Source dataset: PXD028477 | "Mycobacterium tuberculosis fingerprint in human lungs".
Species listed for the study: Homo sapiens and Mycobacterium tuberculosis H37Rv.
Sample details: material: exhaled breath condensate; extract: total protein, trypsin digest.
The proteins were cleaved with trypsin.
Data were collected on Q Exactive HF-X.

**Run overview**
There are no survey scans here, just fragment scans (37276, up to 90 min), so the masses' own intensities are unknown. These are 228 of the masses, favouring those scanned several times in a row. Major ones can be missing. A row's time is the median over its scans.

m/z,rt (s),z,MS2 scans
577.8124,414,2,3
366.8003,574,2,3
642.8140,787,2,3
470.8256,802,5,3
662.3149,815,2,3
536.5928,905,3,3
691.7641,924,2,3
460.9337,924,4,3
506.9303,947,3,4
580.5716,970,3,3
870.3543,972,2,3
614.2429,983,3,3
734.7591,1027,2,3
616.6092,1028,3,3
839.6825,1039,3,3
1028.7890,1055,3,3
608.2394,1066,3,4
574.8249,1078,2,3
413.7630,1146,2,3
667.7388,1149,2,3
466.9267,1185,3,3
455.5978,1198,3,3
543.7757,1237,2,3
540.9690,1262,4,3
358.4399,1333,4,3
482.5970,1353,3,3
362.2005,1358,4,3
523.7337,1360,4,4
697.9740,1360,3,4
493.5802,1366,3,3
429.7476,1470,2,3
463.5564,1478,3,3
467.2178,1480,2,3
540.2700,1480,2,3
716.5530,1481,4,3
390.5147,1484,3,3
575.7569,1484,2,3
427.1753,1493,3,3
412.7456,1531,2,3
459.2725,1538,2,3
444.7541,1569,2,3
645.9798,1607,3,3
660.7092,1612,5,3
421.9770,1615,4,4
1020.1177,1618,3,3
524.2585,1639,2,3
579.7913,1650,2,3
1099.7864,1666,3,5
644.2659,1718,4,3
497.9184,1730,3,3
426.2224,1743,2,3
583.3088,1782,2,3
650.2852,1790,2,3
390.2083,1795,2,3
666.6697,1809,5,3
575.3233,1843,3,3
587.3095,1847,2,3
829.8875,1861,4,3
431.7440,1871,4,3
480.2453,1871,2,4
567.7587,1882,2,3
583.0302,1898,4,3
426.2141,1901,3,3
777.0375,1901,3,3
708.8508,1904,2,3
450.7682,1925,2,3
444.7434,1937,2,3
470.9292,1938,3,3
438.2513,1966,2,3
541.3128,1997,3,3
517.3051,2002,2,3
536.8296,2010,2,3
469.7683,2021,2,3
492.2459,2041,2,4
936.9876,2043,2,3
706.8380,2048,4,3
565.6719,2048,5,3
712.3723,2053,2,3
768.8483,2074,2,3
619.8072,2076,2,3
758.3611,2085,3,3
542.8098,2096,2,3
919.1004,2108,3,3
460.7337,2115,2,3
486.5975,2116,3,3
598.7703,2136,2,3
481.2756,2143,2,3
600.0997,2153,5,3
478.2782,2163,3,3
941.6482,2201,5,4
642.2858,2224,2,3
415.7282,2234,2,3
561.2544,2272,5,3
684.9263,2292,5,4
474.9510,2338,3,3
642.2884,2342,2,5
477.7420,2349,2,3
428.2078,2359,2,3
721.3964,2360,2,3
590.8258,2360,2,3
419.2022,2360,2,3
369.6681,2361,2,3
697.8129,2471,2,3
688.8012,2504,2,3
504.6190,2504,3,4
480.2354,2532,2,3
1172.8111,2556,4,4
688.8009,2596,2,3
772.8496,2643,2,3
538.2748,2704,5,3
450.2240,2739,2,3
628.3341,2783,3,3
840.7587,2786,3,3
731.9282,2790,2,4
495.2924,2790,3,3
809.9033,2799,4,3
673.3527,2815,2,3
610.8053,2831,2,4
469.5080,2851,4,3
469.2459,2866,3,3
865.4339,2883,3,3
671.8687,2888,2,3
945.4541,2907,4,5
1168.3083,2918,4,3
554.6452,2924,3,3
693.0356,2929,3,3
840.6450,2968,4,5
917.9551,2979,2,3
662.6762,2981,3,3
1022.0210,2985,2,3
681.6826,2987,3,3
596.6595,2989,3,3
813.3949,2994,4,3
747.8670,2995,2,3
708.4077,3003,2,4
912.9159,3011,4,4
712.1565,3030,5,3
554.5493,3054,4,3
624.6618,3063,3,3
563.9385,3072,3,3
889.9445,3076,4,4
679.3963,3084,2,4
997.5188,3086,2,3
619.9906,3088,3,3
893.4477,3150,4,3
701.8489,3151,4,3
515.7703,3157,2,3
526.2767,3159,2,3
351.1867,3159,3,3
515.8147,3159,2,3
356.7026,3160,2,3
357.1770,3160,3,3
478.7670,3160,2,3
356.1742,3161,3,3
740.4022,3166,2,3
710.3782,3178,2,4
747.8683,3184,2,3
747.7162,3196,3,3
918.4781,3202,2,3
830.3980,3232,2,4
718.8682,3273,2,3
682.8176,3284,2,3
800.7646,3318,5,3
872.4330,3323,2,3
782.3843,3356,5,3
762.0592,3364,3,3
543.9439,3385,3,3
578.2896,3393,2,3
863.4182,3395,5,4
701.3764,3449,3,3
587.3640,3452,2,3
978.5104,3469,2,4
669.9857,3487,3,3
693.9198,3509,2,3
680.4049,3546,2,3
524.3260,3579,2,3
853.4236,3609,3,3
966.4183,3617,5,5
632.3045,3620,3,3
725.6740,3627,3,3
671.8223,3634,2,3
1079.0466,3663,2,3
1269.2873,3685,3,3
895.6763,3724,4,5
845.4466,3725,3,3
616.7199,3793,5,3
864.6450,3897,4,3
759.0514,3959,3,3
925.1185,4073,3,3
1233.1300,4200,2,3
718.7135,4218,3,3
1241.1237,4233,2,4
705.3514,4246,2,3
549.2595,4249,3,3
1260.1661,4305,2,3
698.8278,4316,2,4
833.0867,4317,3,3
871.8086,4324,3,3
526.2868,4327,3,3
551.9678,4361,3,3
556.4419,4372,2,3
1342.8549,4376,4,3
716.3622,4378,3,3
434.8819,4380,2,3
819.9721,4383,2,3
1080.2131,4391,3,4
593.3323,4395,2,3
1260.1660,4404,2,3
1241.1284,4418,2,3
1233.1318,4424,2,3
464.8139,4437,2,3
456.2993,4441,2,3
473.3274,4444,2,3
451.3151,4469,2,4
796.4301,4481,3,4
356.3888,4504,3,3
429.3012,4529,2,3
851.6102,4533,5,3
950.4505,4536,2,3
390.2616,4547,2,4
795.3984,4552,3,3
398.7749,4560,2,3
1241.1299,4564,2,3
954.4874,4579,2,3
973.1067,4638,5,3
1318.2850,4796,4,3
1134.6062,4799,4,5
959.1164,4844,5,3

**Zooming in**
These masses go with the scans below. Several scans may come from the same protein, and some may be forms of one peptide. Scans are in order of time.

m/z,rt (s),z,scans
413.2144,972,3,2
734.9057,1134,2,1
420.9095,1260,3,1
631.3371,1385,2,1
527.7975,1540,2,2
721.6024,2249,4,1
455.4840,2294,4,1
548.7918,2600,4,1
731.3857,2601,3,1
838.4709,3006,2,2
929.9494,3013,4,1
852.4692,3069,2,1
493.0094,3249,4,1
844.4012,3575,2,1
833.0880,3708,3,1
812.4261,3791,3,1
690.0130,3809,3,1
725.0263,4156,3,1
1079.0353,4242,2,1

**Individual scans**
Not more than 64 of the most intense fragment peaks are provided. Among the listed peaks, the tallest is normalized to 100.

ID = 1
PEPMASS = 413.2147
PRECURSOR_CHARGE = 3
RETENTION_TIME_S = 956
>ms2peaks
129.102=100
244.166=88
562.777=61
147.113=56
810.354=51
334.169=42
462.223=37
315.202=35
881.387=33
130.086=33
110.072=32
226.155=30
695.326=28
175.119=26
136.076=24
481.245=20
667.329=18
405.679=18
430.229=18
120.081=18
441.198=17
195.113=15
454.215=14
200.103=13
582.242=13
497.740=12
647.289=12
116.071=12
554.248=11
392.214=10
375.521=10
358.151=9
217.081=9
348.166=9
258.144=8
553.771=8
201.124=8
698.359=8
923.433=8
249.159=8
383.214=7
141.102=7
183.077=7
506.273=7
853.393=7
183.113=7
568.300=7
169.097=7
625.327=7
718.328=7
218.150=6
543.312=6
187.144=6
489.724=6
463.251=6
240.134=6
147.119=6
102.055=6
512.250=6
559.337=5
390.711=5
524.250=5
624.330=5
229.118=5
Sequences that fit:
1. IYHSH[Carbamidomethyl]IDAPK - 0.45
2. IYH[Carbamidomethyl]SHIDAPK - 0.30
These differ only in where the modification sits.
Protein: Ceruloplasmin (CP, P00450), if the peptide is right
Fragment ions, taking the likeliest candidate: 129.102 [y1-H2O] | 244.166 [y2] | 562.777 [y9++] | 147.113 [y1] | 462.223 [b7++] | 315.202 [y3] | 130.086 [y1-NH3] | 110.072 [imm. H] | 226.155 [y2-H2O] | 695.326 [b5] | 136.076 [imm. Y] | 481.245 [y8++] | 667.329 [a5] | 430.229 [y4] | 582.242 [internal-YHSH[Carbamidomethyl]] | 497.740 [b8++] | 375.521 [y9+++] | 348.166 [b5++] | 553.771 [y9-H2O++] | 201.124 [internal-ID-CO] | 923.433 [b7] | 249.159 [a2] | 141.102 [internal-AP-CO] | 169.097 [internal-AP] | 543.312 [y5] | 229.118 [internal-ID]

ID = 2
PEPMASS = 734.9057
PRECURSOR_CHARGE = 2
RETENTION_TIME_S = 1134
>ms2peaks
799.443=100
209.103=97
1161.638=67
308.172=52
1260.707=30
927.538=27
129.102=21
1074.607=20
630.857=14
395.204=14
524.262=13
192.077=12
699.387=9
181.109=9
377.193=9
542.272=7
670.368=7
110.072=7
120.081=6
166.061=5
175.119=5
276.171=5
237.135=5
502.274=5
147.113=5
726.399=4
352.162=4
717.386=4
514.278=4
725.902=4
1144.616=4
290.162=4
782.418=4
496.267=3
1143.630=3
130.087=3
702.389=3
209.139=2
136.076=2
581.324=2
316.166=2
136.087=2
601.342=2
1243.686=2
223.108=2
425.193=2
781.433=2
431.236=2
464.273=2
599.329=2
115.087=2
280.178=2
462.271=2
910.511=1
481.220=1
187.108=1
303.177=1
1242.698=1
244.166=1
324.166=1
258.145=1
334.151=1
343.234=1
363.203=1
Sequences that fit:
1. AHVSFKPTVAQQR - 0.99
Protein: Inter-alpha-trypsin inhibitor heavy chain H2 (ITIH2, P19823)
Fragment ions: 799.443 [y7] | 209.103 [b2] | 1161.638 [y10] | 308.172 [b3] | 1260.707 [y11] | 927.538 [y8] | 1074.607 [y9] | 630.857 [y11++] | 395.204 [b4] | 524.262 [b5-H2O] | 699.387 [y12++] | 181.109 [a2] | 377.193 [b4-H2O] | 542.272 [b5] | 670.368 [b6] | 110.072 [imm. H] | 120.081 [imm. F] | 175.119 [y1] | 276.171 [internal-FK] | 237.135 [internal-HV] | 502.274 [y4] | 726.399 [precursor-NH3++] | 514.278 [a5] | 725.902 [precursor-H2O++] | 1144.616 [y10-NH3] | 290.162 [b3-H2O] | 782.418 [y7-NH3] | 1143.630 [y10-H2O] | 702.389 [y6] | 209.139 [internal-HV-CO] | 581.324 [y10++] | 601.342 [y5] | 1243.686 [y11-NH3] | 781.433 [y7-H2O] | 431.236 [y3] | 464.273 [y8++] | 280.178 [a3] | 462.271 [internal-VSFK] | 910.511 [y8-NH3] | 187.108 [internal-VS] | 303.177 [y2] | 1242.698 [y11-H2O] | 324.166 [internal-HVS] | 363.203 [internal-SFK]

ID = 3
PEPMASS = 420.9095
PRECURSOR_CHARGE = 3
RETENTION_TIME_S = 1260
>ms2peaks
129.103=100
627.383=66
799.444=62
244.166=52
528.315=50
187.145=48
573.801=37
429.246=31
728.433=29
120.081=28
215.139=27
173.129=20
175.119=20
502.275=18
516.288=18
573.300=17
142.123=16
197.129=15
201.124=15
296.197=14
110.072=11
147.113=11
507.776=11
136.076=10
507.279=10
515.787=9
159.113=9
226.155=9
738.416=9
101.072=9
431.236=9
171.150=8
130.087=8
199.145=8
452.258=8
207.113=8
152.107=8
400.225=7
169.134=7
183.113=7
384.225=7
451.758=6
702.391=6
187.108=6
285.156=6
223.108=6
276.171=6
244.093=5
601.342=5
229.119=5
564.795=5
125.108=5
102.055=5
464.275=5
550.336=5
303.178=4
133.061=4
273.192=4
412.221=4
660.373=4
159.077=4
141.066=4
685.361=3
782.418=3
Relative to scan 2, this peptide measures about 208.09 Da lighter. Shared peaks include that scan's y1, y2, y3, y4, y5, y6, y7 and y8++. Shifted by that mass: scan 2's b4 to 187.108 (b2 here).
Sequences that fit:
1. VSFKPTVAQQR - 0.90
Protein: Inter-alpha-trypsin inhibitor heavy chain H2 (ITIH2, P19823)
Fragment ions: 799.444 [y7] | 120.081 [imm. F] | 175.119 [y1] | 502.275 [y4] | 159.113 [a2] | 101.072 [imm. Q] | 431.236 [y3] | 400.225 [y7++] | 702.391 [y6] | 187.108 [b2] | 601.342 [y5] | 464.275 [y8++] | 303.178 [y2] | 660.373 [b6] | 685.361 [y6-NH3] | 782.418 [y7-NH3]

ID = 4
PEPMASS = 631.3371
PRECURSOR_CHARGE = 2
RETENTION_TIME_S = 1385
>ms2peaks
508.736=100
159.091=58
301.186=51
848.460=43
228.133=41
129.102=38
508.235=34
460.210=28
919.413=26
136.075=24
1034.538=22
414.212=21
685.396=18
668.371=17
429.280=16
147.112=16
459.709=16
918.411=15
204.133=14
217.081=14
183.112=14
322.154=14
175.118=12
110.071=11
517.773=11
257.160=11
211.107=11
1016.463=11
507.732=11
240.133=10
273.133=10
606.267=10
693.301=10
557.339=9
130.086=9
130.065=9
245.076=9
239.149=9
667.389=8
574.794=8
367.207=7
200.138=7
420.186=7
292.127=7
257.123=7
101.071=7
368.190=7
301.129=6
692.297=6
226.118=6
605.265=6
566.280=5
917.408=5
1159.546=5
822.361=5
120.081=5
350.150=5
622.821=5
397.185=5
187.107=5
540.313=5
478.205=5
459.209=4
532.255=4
Sequences that fit:
1. LNWYQQKPGK - 0.99
Protein: Immunoglobulin kappa variable 1-33 (IGKV1-33, P01594) (or a close relative)
Fragment ions: 159.091 [imm. W] | 301.186 [y3] | 848.460 [y7] | 228.133 [b2] | 129.102 [y1-H2O] | 136.075 [imm. Y] | 1034.538 [y8] | 414.212 [b3] | 685.396 [y6] | 668.371 [y6-NH3] | 429.280 [y4] | 147.112 [y1] | 204.133 [y2] | 322.154 [internal-WY-CO] | 517.773 [y8++] | 257.160 [internal-QK] | 211.107 [b2-NH3] | 273.133 [internal-NW-CO] | 606.267 [internal-WYQQ] | 557.339 [y5] | 130.086 [y1-NH3] | 574.794 [y9++] | 200.138 [a2] | 420.186 [internal-YQQ] | 292.127 [internal-YQ] | 257.123 [internal-QQ] | 101.071 [imm. Q] | 301.129 [internal-NW] | 566.280 [y9-NH3++] | 350.150 [internal-WY] | 622.821 [precursor-NH3++] | 397.185 [b3-NH3] | 187.107 [y2-NH3] | 540.313 [y5-NH3] | 478.205 [internal-WYQ]

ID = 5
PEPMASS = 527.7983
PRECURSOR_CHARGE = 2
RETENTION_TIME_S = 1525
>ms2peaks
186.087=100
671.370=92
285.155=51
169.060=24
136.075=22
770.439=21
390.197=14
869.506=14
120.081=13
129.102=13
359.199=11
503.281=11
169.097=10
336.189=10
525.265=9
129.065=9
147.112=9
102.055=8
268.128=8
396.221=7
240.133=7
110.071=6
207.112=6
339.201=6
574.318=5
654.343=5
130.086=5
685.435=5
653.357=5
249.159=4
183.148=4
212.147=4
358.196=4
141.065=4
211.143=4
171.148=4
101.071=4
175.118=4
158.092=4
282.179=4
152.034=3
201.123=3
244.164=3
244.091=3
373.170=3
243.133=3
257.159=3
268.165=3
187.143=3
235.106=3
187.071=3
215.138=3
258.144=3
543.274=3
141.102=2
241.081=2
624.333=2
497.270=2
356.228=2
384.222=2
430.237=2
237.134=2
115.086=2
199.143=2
Sequences that fit:
1. GQVVPALNEK - 0.99
Protein: Carboxypeptidase N subunit 2 (CPN2, P22792)
Fragment ions: 186.087 [b2] | 671.370 [y6] | 285.155 [b3] | 169.060 [b2-NH3] | 770.439 [y7] | 390.197 [y3] | 869.506 [y8] | 129.102 [y1-H2O] | 503.281 [y4] | 169.097 [internal-PA] | 336.189 [y6++] | 525.265 [internal-PALNE] | 147.112 [y1] | 102.055 [imm. E] | 268.128 [b3-NH3] | 396.221 [internal-PALN] | 574.318 [y5] | 654.343 [y6-NH3] | 130.086 [y1-NH3] | 653.357 [y6-H2O] | 171.148 [internal-VV-CO] | 101.071 [imm. Q] | 158.092 [a2] | 282.179 [internal-PAL] | 244.091 [internal-NE] | 373.170 [y3-NH3] | 257.159 [a3] | 268.165 [internal-VPA] | 258.144 [y2-H2O] | 141.102 [internal-PA-CO] | 356.228 [a4] | 384.222 [b4] | 199.143 [internal-VV]

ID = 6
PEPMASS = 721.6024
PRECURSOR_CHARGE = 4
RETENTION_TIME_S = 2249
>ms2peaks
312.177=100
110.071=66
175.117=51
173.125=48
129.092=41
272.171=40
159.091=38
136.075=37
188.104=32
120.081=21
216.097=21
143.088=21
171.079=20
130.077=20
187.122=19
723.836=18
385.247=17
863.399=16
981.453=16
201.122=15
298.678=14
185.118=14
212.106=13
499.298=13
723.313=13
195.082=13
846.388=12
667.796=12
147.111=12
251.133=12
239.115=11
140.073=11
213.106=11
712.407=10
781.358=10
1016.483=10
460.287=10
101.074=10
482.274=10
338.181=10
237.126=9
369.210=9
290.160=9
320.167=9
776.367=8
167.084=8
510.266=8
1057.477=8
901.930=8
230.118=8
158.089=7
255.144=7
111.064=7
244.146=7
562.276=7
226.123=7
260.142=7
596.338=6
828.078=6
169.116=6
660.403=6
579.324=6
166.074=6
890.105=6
Sequences that fit:
1. NTWSILHTQGALVQGGYGHSSVYDHR - 0.90
Protein: Attractin (ATRN, O75882)
Fragment ions: 312.177 [y2] | 110.071 [imm. H] | 175.117 [y1] | 159.091 [imm. W] | 136.075 [imm. Y] | 188.104 [a2] | 216.097 [b2] | 863.399 [y7] | 201.122 [internal-SI] | 723.313 [y13-NH3++] | 667.796 [y12++] | 239.115 [internal-HT] | 781.358 [y14++] | 1016.483 [y19++] | 776.367 [y6] | 1057.477 [y9] | 901.930 [y17++] | 828.078 [y23+++] | 890.105 [y24+++]

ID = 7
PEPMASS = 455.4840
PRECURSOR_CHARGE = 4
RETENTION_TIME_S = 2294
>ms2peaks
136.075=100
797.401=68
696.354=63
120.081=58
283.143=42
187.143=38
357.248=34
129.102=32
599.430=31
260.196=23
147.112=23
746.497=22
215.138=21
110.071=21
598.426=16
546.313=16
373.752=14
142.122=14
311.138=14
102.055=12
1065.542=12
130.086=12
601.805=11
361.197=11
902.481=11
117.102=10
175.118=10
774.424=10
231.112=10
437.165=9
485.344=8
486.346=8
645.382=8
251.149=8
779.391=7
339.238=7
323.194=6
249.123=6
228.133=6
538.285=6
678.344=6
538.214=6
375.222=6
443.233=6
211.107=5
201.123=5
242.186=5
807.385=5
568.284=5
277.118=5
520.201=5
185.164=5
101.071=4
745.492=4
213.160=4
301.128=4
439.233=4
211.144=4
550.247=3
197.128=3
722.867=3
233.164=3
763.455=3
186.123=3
Sequences that fit:
1. VQFELHYQEVK[Carbamidomethyl]WR - 0.90
Protein: Inter-alpha-trypsin inhibitor heavy chain H2 (ITIH2, P19823)
Fragment ions: 136.075 [imm. Y] | 120.081 [imm. F] | 110.071 [imm. H] | 546.313 [y3] | 102.055 [imm. E] | 1065.542 [y7] | 601.805 [y8++] | 361.197 [y2] | 902.481 [y6] | 175.118 [y1] | 774.424 [y5] | 645.382 [y4] | 323.194 [y4++] | 228.133 [b2] | 443.233 [y6-NH3++] | 211.107 [b2-NH3] | 101.071 [imm. Q] | 439.233 [y9+++] | 722.867 [y10++]

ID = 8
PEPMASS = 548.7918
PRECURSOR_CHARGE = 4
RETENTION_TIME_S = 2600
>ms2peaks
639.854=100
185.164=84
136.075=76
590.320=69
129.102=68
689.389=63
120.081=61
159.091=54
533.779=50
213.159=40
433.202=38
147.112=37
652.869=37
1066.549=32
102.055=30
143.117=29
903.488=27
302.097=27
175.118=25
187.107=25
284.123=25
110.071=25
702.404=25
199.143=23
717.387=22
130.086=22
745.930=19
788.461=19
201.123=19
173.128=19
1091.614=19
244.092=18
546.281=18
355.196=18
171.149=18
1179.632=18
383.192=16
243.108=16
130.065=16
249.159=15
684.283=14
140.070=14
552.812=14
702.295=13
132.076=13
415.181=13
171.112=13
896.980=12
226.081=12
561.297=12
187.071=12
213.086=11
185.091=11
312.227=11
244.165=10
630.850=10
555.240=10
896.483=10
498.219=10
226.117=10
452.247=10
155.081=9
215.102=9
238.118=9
Sequences that fit:
1. ETAVDGELVVLYDVKREEK - 0.99
Protein: Inter-alpha-trypsin inhibitor heavy chain H2 (ITIH2, P19823)
Fragment ions: 639.854 [y10++] | 185.164 [internal-LV-CO] | 136.075 [imm. Y] | 590.320 [y9++] | 129.102 [y1-H2O] | 689.389 [y5] | 533.779 [y8++] | 213.159 [internal-LV] | 147.112 [y1] | 1066.549 [y8] | 102.055 [a1] | 143.117 [internal-AV-CO] | 903.488 [y7] | 302.097 [internal-DGE] | 187.107 [internal-VD-CO] | 284.123 [b3-H2O] | 199.143 [internal-VV] | 130.086 [y1-NH3] | 745.930 [y12++] | 788.461 [y6] | 171.149 [internal-VV-CO] | 1179.632 [y9] | 383.192 [b4-H2O] | 684.283 [b7-H2O] | 702.295 [b7] | 415.181 [internal-DGEL] | 171.112 [internal-AV] | 896.980 [y15++ 13C] | 561.297 [y4] | 187.071 [internal-GE] | 213.086 [b2-H2O] | 312.227 [internal-LVV] | 630.850 [y10-H2O++] | 555.240 [b6-H2O] | 896.483 [y15++] | 498.219 [b5-H2O] | 452.247 [y7++] | 215.102 [internal-VD]

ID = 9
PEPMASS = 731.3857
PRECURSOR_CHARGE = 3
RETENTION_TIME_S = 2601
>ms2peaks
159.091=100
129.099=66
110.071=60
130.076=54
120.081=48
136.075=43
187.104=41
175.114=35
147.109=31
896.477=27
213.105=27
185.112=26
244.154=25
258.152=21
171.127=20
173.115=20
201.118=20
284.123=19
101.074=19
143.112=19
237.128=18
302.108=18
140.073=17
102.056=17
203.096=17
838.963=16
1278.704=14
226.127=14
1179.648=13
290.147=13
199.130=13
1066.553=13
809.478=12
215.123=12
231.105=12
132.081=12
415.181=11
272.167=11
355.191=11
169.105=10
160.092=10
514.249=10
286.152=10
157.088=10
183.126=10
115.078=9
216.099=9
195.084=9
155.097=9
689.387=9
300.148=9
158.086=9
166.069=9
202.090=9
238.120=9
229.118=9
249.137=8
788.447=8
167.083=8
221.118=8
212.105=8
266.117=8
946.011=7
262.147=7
The same neutral mass as scan 8, in a different charge state and at about the same time. Recurring here: that scan's y5, y8 and y15++.
Sequences that fit:
1. ETAVDGELVVLYDVKREEK - 0.90
Protein: Inter-alpha-trypsin inhibitor heavy chain H2 (ITIH2, P19823)
Fragment ions: 136.075 [imm. Y] | 896.477 [y15++] | 284.123 [b3-H2O] | 102.056 [a1] | 838.963 [y14++] | 1278.704 [y10] | 1066.553 [y8] | 689.387 [y5] | 946.011 [y16++]

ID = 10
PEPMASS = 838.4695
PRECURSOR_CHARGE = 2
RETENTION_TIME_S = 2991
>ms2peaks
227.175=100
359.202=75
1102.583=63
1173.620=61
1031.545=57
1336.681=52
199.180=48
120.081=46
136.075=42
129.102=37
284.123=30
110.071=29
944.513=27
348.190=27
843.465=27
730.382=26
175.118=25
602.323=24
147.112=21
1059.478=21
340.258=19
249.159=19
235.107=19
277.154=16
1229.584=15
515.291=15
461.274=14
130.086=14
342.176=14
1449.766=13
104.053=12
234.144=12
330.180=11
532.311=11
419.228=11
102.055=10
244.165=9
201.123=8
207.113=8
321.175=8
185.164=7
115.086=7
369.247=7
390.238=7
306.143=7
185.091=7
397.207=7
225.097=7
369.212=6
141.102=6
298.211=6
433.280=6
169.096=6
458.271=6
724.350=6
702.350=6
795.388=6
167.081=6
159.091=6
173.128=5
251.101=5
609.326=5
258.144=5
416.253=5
Sequences that fit:
1. LLIYAASTLQSGVPSR - 0.99
Protein: Immunoglobulin kappa variable 1-27 (IGKV1-27, A0A075B6S5) (or a close relative)
Fragment ions: 227.175 [b2] | 359.202 [y3] | 1102.583 [y11] | 1173.620 [y12] | 1031.545 [y10] | 1336.681 [y13] | 199.180 [a2] | 136.075 [imm. Y] | 944.513 [y9] | 348.190 [internal-IYA] | 843.465 [y8] | 730.382 [y7] | 175.118 [y1] | 602.323 [y6] | 340.258 [b3] | 249.159 [internal-IY-CO] | 235.107 [internal-YA] | 277.154 [internal-IY] | 515.291 [y5] | 461.274 [internal-LIYA] | 342.176 [y3-NH3] | 1449.766 [y14] | 419.228 [internal-IYAA] | 207.113 [internal-YA-CO] | 390.238 [internal-LIY] | 306.143 [internal-YAA] | 185.091 [internal-PS] | 458.271 [y4] | 167.081 [internal-PS-H2O]

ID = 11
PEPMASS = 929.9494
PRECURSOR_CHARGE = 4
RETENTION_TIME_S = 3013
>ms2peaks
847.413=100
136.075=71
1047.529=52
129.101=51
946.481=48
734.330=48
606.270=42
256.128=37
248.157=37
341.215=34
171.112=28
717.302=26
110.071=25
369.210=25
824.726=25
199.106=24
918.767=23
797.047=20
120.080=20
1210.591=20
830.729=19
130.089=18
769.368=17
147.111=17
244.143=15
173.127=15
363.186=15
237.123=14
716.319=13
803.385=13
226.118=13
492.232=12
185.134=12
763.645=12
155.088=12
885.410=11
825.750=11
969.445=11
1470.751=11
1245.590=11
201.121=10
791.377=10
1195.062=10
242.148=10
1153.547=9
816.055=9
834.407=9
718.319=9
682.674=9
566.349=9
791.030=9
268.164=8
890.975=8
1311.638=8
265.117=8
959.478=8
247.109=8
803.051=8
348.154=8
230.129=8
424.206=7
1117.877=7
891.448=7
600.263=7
Sequences that fit: unassigned

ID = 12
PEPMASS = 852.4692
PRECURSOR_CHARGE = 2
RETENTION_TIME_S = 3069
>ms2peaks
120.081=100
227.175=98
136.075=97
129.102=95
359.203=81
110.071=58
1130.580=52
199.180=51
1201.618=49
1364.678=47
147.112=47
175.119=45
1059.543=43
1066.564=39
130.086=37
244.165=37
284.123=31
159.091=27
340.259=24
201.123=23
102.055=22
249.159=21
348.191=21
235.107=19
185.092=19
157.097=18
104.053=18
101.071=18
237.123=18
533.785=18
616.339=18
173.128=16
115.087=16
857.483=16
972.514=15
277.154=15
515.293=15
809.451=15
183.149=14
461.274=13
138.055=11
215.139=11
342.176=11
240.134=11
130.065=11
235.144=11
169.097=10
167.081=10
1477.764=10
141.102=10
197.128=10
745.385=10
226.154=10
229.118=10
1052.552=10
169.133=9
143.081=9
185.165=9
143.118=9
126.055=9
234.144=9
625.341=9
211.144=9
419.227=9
Compared with scan 10, the neutral mass is about 28.00 Da heavier. Shared peaks include scan 10's b2, b3, y1, y3 and y5. Shifted by that mass: scan 10's y9 to 972.514, y10 to 1059.543, y11 to 1130.580, y12 to 1201.618, y13 to 1364.678.
Sequences that fit:
1. LLIYAASTLQS[Formyl]GVPSR - 0.55
2. LLIYAAST[Formyl]LQSGVPSR - 0.30
These differ only in where the modification sits.
Protein: Immunoglobulin kappa variable 1-27 (IGKV1-27, A0A075B6S5) (or a close relative)
Fragment ions, taking the likeliest candidate: 227.175 [b2] | 136.075 [imm. Y] | 359.203 [y3] | 1130.580 [y11] | 199.180 [a2] | 1201.618 [y12] | 1364.678 [y13] | 175.119 [y1] | 1059.543 [y10] | 340.259 [b3] | 348.191 [internal-IYA] | 101.071 [imm. Q] | 972.514 [y9] | 515.293 [y5] | 461.274 [internal-LIYA] | 342.176 [y3-NH3] | 1477.764 [y14] | 419.227 [internal-IYAA]

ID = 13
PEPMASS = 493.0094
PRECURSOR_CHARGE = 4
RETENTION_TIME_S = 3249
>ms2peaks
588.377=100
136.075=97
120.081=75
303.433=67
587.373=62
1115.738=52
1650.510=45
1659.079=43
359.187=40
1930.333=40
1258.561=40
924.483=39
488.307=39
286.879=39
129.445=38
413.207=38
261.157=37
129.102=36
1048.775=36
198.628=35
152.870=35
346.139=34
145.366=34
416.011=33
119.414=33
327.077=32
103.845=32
Sequences that fit:
1. TIHDLHLFIENIDFNK - 0.20
2. KKVTAMQLYEC[Carbamidomethyl]QLIDK selected as M+1 - 0.15
3. KKVTAMQ[Deamidated]LYEC[Carbamidomethyl]QLIDK - 0.10
4. KKVTAMQLYEC[Carbamidomethyl]Q[Deamidated]LIDK - 0.10
Protein: Apolipoprotein B-100 (APOB, P04114), if the peptide is right
Fragment ions, taking the likeliest candidate: 120.081 [imm. F] | 359.187 [b6++] | 261.157 [y2] | 129.102 [y1-H2O]

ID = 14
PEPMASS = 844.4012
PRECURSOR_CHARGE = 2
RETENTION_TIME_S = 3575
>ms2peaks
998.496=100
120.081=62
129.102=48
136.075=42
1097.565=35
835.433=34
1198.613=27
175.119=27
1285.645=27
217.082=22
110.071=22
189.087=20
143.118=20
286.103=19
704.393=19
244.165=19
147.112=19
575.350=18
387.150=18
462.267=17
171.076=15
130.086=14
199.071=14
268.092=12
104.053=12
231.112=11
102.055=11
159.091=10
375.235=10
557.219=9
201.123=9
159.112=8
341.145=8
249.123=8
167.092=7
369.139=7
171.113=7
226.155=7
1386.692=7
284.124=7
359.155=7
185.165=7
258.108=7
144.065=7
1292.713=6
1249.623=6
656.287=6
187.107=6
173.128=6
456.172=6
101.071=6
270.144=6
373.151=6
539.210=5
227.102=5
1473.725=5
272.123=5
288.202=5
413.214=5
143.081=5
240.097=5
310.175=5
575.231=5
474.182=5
Sequences that fit:
1. DTS[Dehydrated]TSTVYM[Oxidation]ELSSLR - 0.70
2. D[Dehydrated]TSTSTVYM[Oxidation]ELSSLR - 0.05
3. DTST[Dehydrated]STVYM[Oxidation]ELSSLR - 0.05
These differ only in where the modification sits.
Protein: Immunoglobulin heavy variable 1-46 (IGHV1-46, P01743)
Fragment ions, taking the likeliest candidate: 136.075 [imm. Y] | 175.119 [y1] | 217.082 [b2] | 189.087 [a2] | 286.103 [b3] | 704.393 [y6] | 575.350 [y5] | 387.150 [b4] | 462.267 [y4] | 199.071 [b2-H2O] | 268.092 [b3-H2O] | 104.053 [imm. M] | 102.055 [imm. E] | 375.235 [y3] | 557.219 [b6-H2O] | 369.139 [b4-H2O] | 359.155 [a4] | 258.108 [a3] | 656.287 [b7-H2O] | 456.172 [b5-H2O] | 272.123 [internal-TS[Dehydrated]T] | 288.202 [y2] | 575.231 [b6] | 474.182 [b5]

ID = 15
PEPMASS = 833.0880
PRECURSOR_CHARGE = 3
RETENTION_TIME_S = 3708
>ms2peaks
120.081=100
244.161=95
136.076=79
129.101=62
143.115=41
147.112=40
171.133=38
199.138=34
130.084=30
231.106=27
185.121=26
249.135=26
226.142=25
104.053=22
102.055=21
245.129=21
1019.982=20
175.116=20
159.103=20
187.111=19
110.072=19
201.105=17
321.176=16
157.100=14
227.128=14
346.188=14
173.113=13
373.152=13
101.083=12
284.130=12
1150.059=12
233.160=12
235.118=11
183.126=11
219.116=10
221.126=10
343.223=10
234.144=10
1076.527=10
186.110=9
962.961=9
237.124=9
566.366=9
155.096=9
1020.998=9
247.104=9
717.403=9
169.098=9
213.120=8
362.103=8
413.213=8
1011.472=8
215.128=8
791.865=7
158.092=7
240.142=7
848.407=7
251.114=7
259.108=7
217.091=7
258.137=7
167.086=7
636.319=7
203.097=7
Sequences that fit:
1. VVFLNTQLC[Cysteinyl]QFRPDAFGGLPR - 0.35
Protein: Carboxypeptidase N subunit 2 (CPN2, P22792), if the peptide is right
Fragment ions: 120.081 [imm. F] | 1019.982 [y17++] | 175.116 [y1] | 1150.059 [y19++] | 1076.527 [y18++] | 962.961 [y16++] | 717.403 [y7] | 1011.472 [y17-NH3++] | 791.865 [y13++] | 158.092 [y1-NH3] | 848.407 [y14++]

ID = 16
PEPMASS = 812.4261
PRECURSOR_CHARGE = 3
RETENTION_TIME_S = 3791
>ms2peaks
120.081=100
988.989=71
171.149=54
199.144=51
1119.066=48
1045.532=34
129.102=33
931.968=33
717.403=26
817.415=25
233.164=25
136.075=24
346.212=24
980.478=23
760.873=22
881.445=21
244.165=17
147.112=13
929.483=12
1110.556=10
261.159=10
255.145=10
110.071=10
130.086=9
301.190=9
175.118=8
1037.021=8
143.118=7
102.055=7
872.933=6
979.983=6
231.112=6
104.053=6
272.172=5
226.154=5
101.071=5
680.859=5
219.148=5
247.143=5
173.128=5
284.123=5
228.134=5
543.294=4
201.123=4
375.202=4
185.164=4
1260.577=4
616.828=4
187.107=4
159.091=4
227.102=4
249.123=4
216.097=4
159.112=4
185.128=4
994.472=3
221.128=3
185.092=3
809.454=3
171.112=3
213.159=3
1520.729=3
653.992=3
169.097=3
Sequences that fit:
1. VVFLNTQLC[Carbamidomethyl]QFRPDAFGGLPR - 0.99
Protein: Carboxypeptidase N subunit 2 (CPN2, P22792)
Fragment ions: 120.081 [imm. F] | 988.989 [y17++] | 171.149 [a2] | 199.144 [b2] | 1119.066 [y19++] | 1045.532 [y18++] | 931.968 [y16++] | 717.403 [y7] | 817.415 [y14++] | 233.164 [internal-FL-CO] | 346.212 [b3] | 980.478 [y17-NH3++] | 760.873 [y13++] | 881.445 [y15++] | 929.483 [y9] | 1110.556 [y19-NH3++] | 261.159 [internal-FL] | 255.145 [y2-NH3] | 175.118 [y1] | 1037.021 [y18-NH3++] | 143.118 [internal-GL-CO] | 872.933 [y15-NH3++] | 979.983 [y17-H2O++] | 272.172 [y2] | 101.071 [imm. Q] | 680.859 [y12++] | 219.148 [internal-VF-CO] | 247.143 [internal-VF] | 284.123 [internal-PDA] | 228.134 [internal-LN] | 543.294 [y10++] | 375.202 [internal-FLN] | 616.828 [y11++] | 216.097 [internal-NT] | 171.112 [internal-GL] | 1520.729 [y13]

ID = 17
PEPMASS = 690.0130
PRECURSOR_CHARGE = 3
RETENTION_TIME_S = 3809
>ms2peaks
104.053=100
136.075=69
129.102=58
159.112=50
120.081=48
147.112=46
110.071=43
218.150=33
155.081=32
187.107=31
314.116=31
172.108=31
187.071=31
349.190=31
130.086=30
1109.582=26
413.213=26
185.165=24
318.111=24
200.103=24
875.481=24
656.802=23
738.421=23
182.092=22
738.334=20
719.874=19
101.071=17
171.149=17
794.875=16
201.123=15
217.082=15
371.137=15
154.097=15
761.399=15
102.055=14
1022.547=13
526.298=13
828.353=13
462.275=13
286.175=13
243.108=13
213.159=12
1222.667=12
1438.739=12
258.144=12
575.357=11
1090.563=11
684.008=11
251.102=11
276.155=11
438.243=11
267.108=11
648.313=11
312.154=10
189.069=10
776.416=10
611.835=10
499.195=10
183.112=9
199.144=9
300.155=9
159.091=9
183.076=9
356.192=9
Sequences that fit:
1. QAMGELSELSFHYLIMAK - 0.99
Protein: Pregnancy zone protein (PZP, P20742)
Fragment ions: 104.053 [imm. M] | 136.075 [imm. Y] | 129.102 [y1-H2O] | 120.081 [imm. F] | 147.112 [y1] | 110.071 [imm. H] | 218.150 [y2] | 314.116 [b3-NH3] | 172.108 [a2] | 187.071 [internal-GE] | 349.190 [y3] | 130.086 [y1-NH3] | 1109.582 [y9] | 318.111 [internal-MGE] | 200.103 [b2] | 875.481 [y7] | 656.802 [b12-H2O++] | 738.421 [y6] | 182.092 [b2-H2O] | 738.334 [b13-H2O++] | 719.874 [y12++] | 101.071 [a1] | 794.875 [b14-H2O++] | 201.123 [y2-NH3] | 217.082 [internal-SE] | 371.137 [b4-NH3] | 102.055 [imm. E] | 1022.547 [y8] | 828.353 [b8-H2O] | 462.275 [y4] | 1222.667 [y10] | 1438.739 [y12] | 575.357 [y5] | 684.008 [precursor-H2O+++] | 438.243 [y7++] | 189.069 [internal-MG] | 776.416 [y13++] | 611.835 [y10++] | 499.195 [b5-H2O] | 300.155 [internal-GEL] | 183.076 [b2-NH3]

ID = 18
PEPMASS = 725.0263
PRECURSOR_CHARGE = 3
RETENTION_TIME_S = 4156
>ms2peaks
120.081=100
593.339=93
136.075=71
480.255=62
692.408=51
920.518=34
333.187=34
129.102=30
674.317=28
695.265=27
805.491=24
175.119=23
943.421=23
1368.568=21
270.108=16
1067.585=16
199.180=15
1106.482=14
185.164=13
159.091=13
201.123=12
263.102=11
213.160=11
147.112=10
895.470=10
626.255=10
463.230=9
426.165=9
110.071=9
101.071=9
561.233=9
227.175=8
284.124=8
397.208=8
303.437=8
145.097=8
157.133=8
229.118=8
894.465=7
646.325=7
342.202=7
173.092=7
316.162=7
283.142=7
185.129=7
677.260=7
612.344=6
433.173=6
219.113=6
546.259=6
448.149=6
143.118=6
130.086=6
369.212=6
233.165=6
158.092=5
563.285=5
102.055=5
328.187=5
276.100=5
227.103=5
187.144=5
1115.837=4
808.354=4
Sequences that fit:
1. ILGDM[Oxidation]QPGDYFDLVLFGTR - 0.99
Protein: Inter-alpha-trypsin inhibitor heavy chain H1 (ITIH1, P19827)
Fragment ions: 120.081 [imm. F] | 593.339 [y5] | 136.075 [imm. Y] | 480.255 [y4] | 692.408 [y6] | 920.518 [y8] | 333.187 [y3] | 674.317 [b6] | 695.265 [internal-PGDYFD] | 805.491 [y7] | 175.119 [y1] | 943.421 [b9] | 1368.568 [b12] | 270.108 [internal-PGD] | 1067.585 [y9] | 199.180 [a2] | 1106.482 [b10] | 185.164 [internal-LV-CO] | 201.123 [internal-DL-CO] | 263.102 [internal-FD] | 213.160 [internal-LV] | 463.230 [y4-NH3] | 426.165 [internal-DYF] | 101.071 [imm. Q] | 227.175 [b2] | 229.118 [internal-DL] | 646.325 [a6] | 316.162 [y3-NH3] | 283.142 [internal-QPG] | 433.173 [internal-LGDM[Oxidation]] | 546.259 [b5] | 448.149 [internal-GDM[Oxidation]Q] | 158.092 [y1-NH3] | 328.187 [internal-DLV] | 276.100 [internal-M[Oxidation]Q]

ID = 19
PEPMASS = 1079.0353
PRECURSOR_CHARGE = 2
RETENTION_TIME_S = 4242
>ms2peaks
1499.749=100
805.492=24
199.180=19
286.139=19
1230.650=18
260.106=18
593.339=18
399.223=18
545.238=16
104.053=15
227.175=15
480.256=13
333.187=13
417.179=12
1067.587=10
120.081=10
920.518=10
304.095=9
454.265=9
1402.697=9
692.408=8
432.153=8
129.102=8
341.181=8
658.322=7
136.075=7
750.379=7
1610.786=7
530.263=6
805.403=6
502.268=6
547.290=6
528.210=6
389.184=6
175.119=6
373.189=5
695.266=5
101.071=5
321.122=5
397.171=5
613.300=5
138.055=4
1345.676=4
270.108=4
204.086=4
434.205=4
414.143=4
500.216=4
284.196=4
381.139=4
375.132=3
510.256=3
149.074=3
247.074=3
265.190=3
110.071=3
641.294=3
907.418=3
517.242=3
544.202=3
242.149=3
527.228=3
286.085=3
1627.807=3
Relative to scan 18, this peptide measures about 16.00 Da lighter. The peaks in common include scan 18's y1, y3, y4, y5, y6, y7, y8 and y9. Shifted by that mass: that scan's b5 to 530.263, b6 to 658.322.
Sequences that fit:
1. ILGDMQPGDYFDLVLFGTR - 0.99
Protein: Inter-alpha-trypsin inhibitor heavy chain H1 (ITIH1, P19827)
Fragment ions: 1499.749 [y13] | 805.492 [y7] | 199.180 [a2] | 286.139 [internal-LGD] | 1230.650 [y10] | 260.106 [internal-MQ] | 593.339 [y5] | 399.223 [b4] | 104.053 [imm. M] | 227.175 [b2] | 480.256 [y4] | 333.187 [y3] | 417.179 [internal-LGDM] | 1067.587 [y9] | 120.081 [imm. F] | 920.518 [y8] | 304.095 [internal-GDM] | 1402.697 [y12] | 692.408 [y6] | 432.153 [internal-GDMQ] | 658.322 [b6] | 136.075 [imm. Y] | 750.379 [y13++] | 1610.786 [y14-NH3] | 530.263 [b5] | 805.403 [y14-H2O++] | 502.268 [a5] | 175.119 [y1] | 695.266 [internal-PGDYFD] | 101.071 [imm. Q] | 1345.676 [y11] | 270.108 [internal-PGD] | 284.196 [b3] | 375.132 [internal-DMQ] | 247.074 [internal-DM] | 641.294 [b6-NH3] | 1627.807 [y14]

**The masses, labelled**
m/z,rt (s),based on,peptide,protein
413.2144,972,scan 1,IYHSH[Carbamidomethyl]IDAPK (only a guess),"CP, if the peptide is right"
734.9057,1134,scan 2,AHVSFKPTVAQQR,ITIH2
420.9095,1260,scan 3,VSFKPTVAQQR,ITIH2
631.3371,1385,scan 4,LNWYQQKPGK,IGKV1-33 (or a close relative)
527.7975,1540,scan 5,GQVVPALNEK,CPN2
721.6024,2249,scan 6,NTWSILHTQGALVQGGYGHSSVYDHR,ATRN
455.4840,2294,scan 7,VQFELHYQEVK[Carbamidomethyl]WR,ITIH2
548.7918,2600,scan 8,ETAVDGELVVLYDVKREEK,ITIH2
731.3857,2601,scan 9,ETAVDGELVVLYDVKREEK,ITIH2
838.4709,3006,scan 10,LLIYAASTLQSGVPSR,IGKV1-27 (or a close relative)
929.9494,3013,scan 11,not assigned,-
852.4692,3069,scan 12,LLIYAASTLQS[Formyl]GVPSR (site uncertain),IGKV1-27 (or a close relative)
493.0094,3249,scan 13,TIHDLHLFIENIDFNK (only a guess),"APOB, if the peptide is right"
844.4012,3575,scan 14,DTS[Dehydrated]TSTVYM[Oxidation]ELSSLR (site uncertain),IGHV1-46
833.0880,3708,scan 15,VVFLNTQLC[Cysteinyl]QFRPDAFGGLPR (only a guess),"CPN2, if the peptide is right"
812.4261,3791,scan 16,VVFLNTQLC[Carbamidomethyl]QFRPDAFGGLPR,CPN2
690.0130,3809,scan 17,QAMGELSELSFHYLIMAK,PZP
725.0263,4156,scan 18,ILGDM[Oxidation]QPGDYFDLVLFGTR,ITIH1
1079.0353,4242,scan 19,ILGDMQPGDYFDLVLFGTR,ITIH1

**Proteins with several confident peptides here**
- Scans 2, 3, 7, 8 and 9: 4 peptides of Inter-alpha-trypsin inhibitor heavy chain H2 (ITIH2, P19823). These scans cover residues 177-189, 247-259 and 266-284 of its 946 residues.
- Scans 5 and 16: 2 peptides of Carboxypeptidase N subunit 2 (CPN2, P22792). These scans cover residues 78-98 and 432-441 of its 545 residues. Scan 15 may belong here too.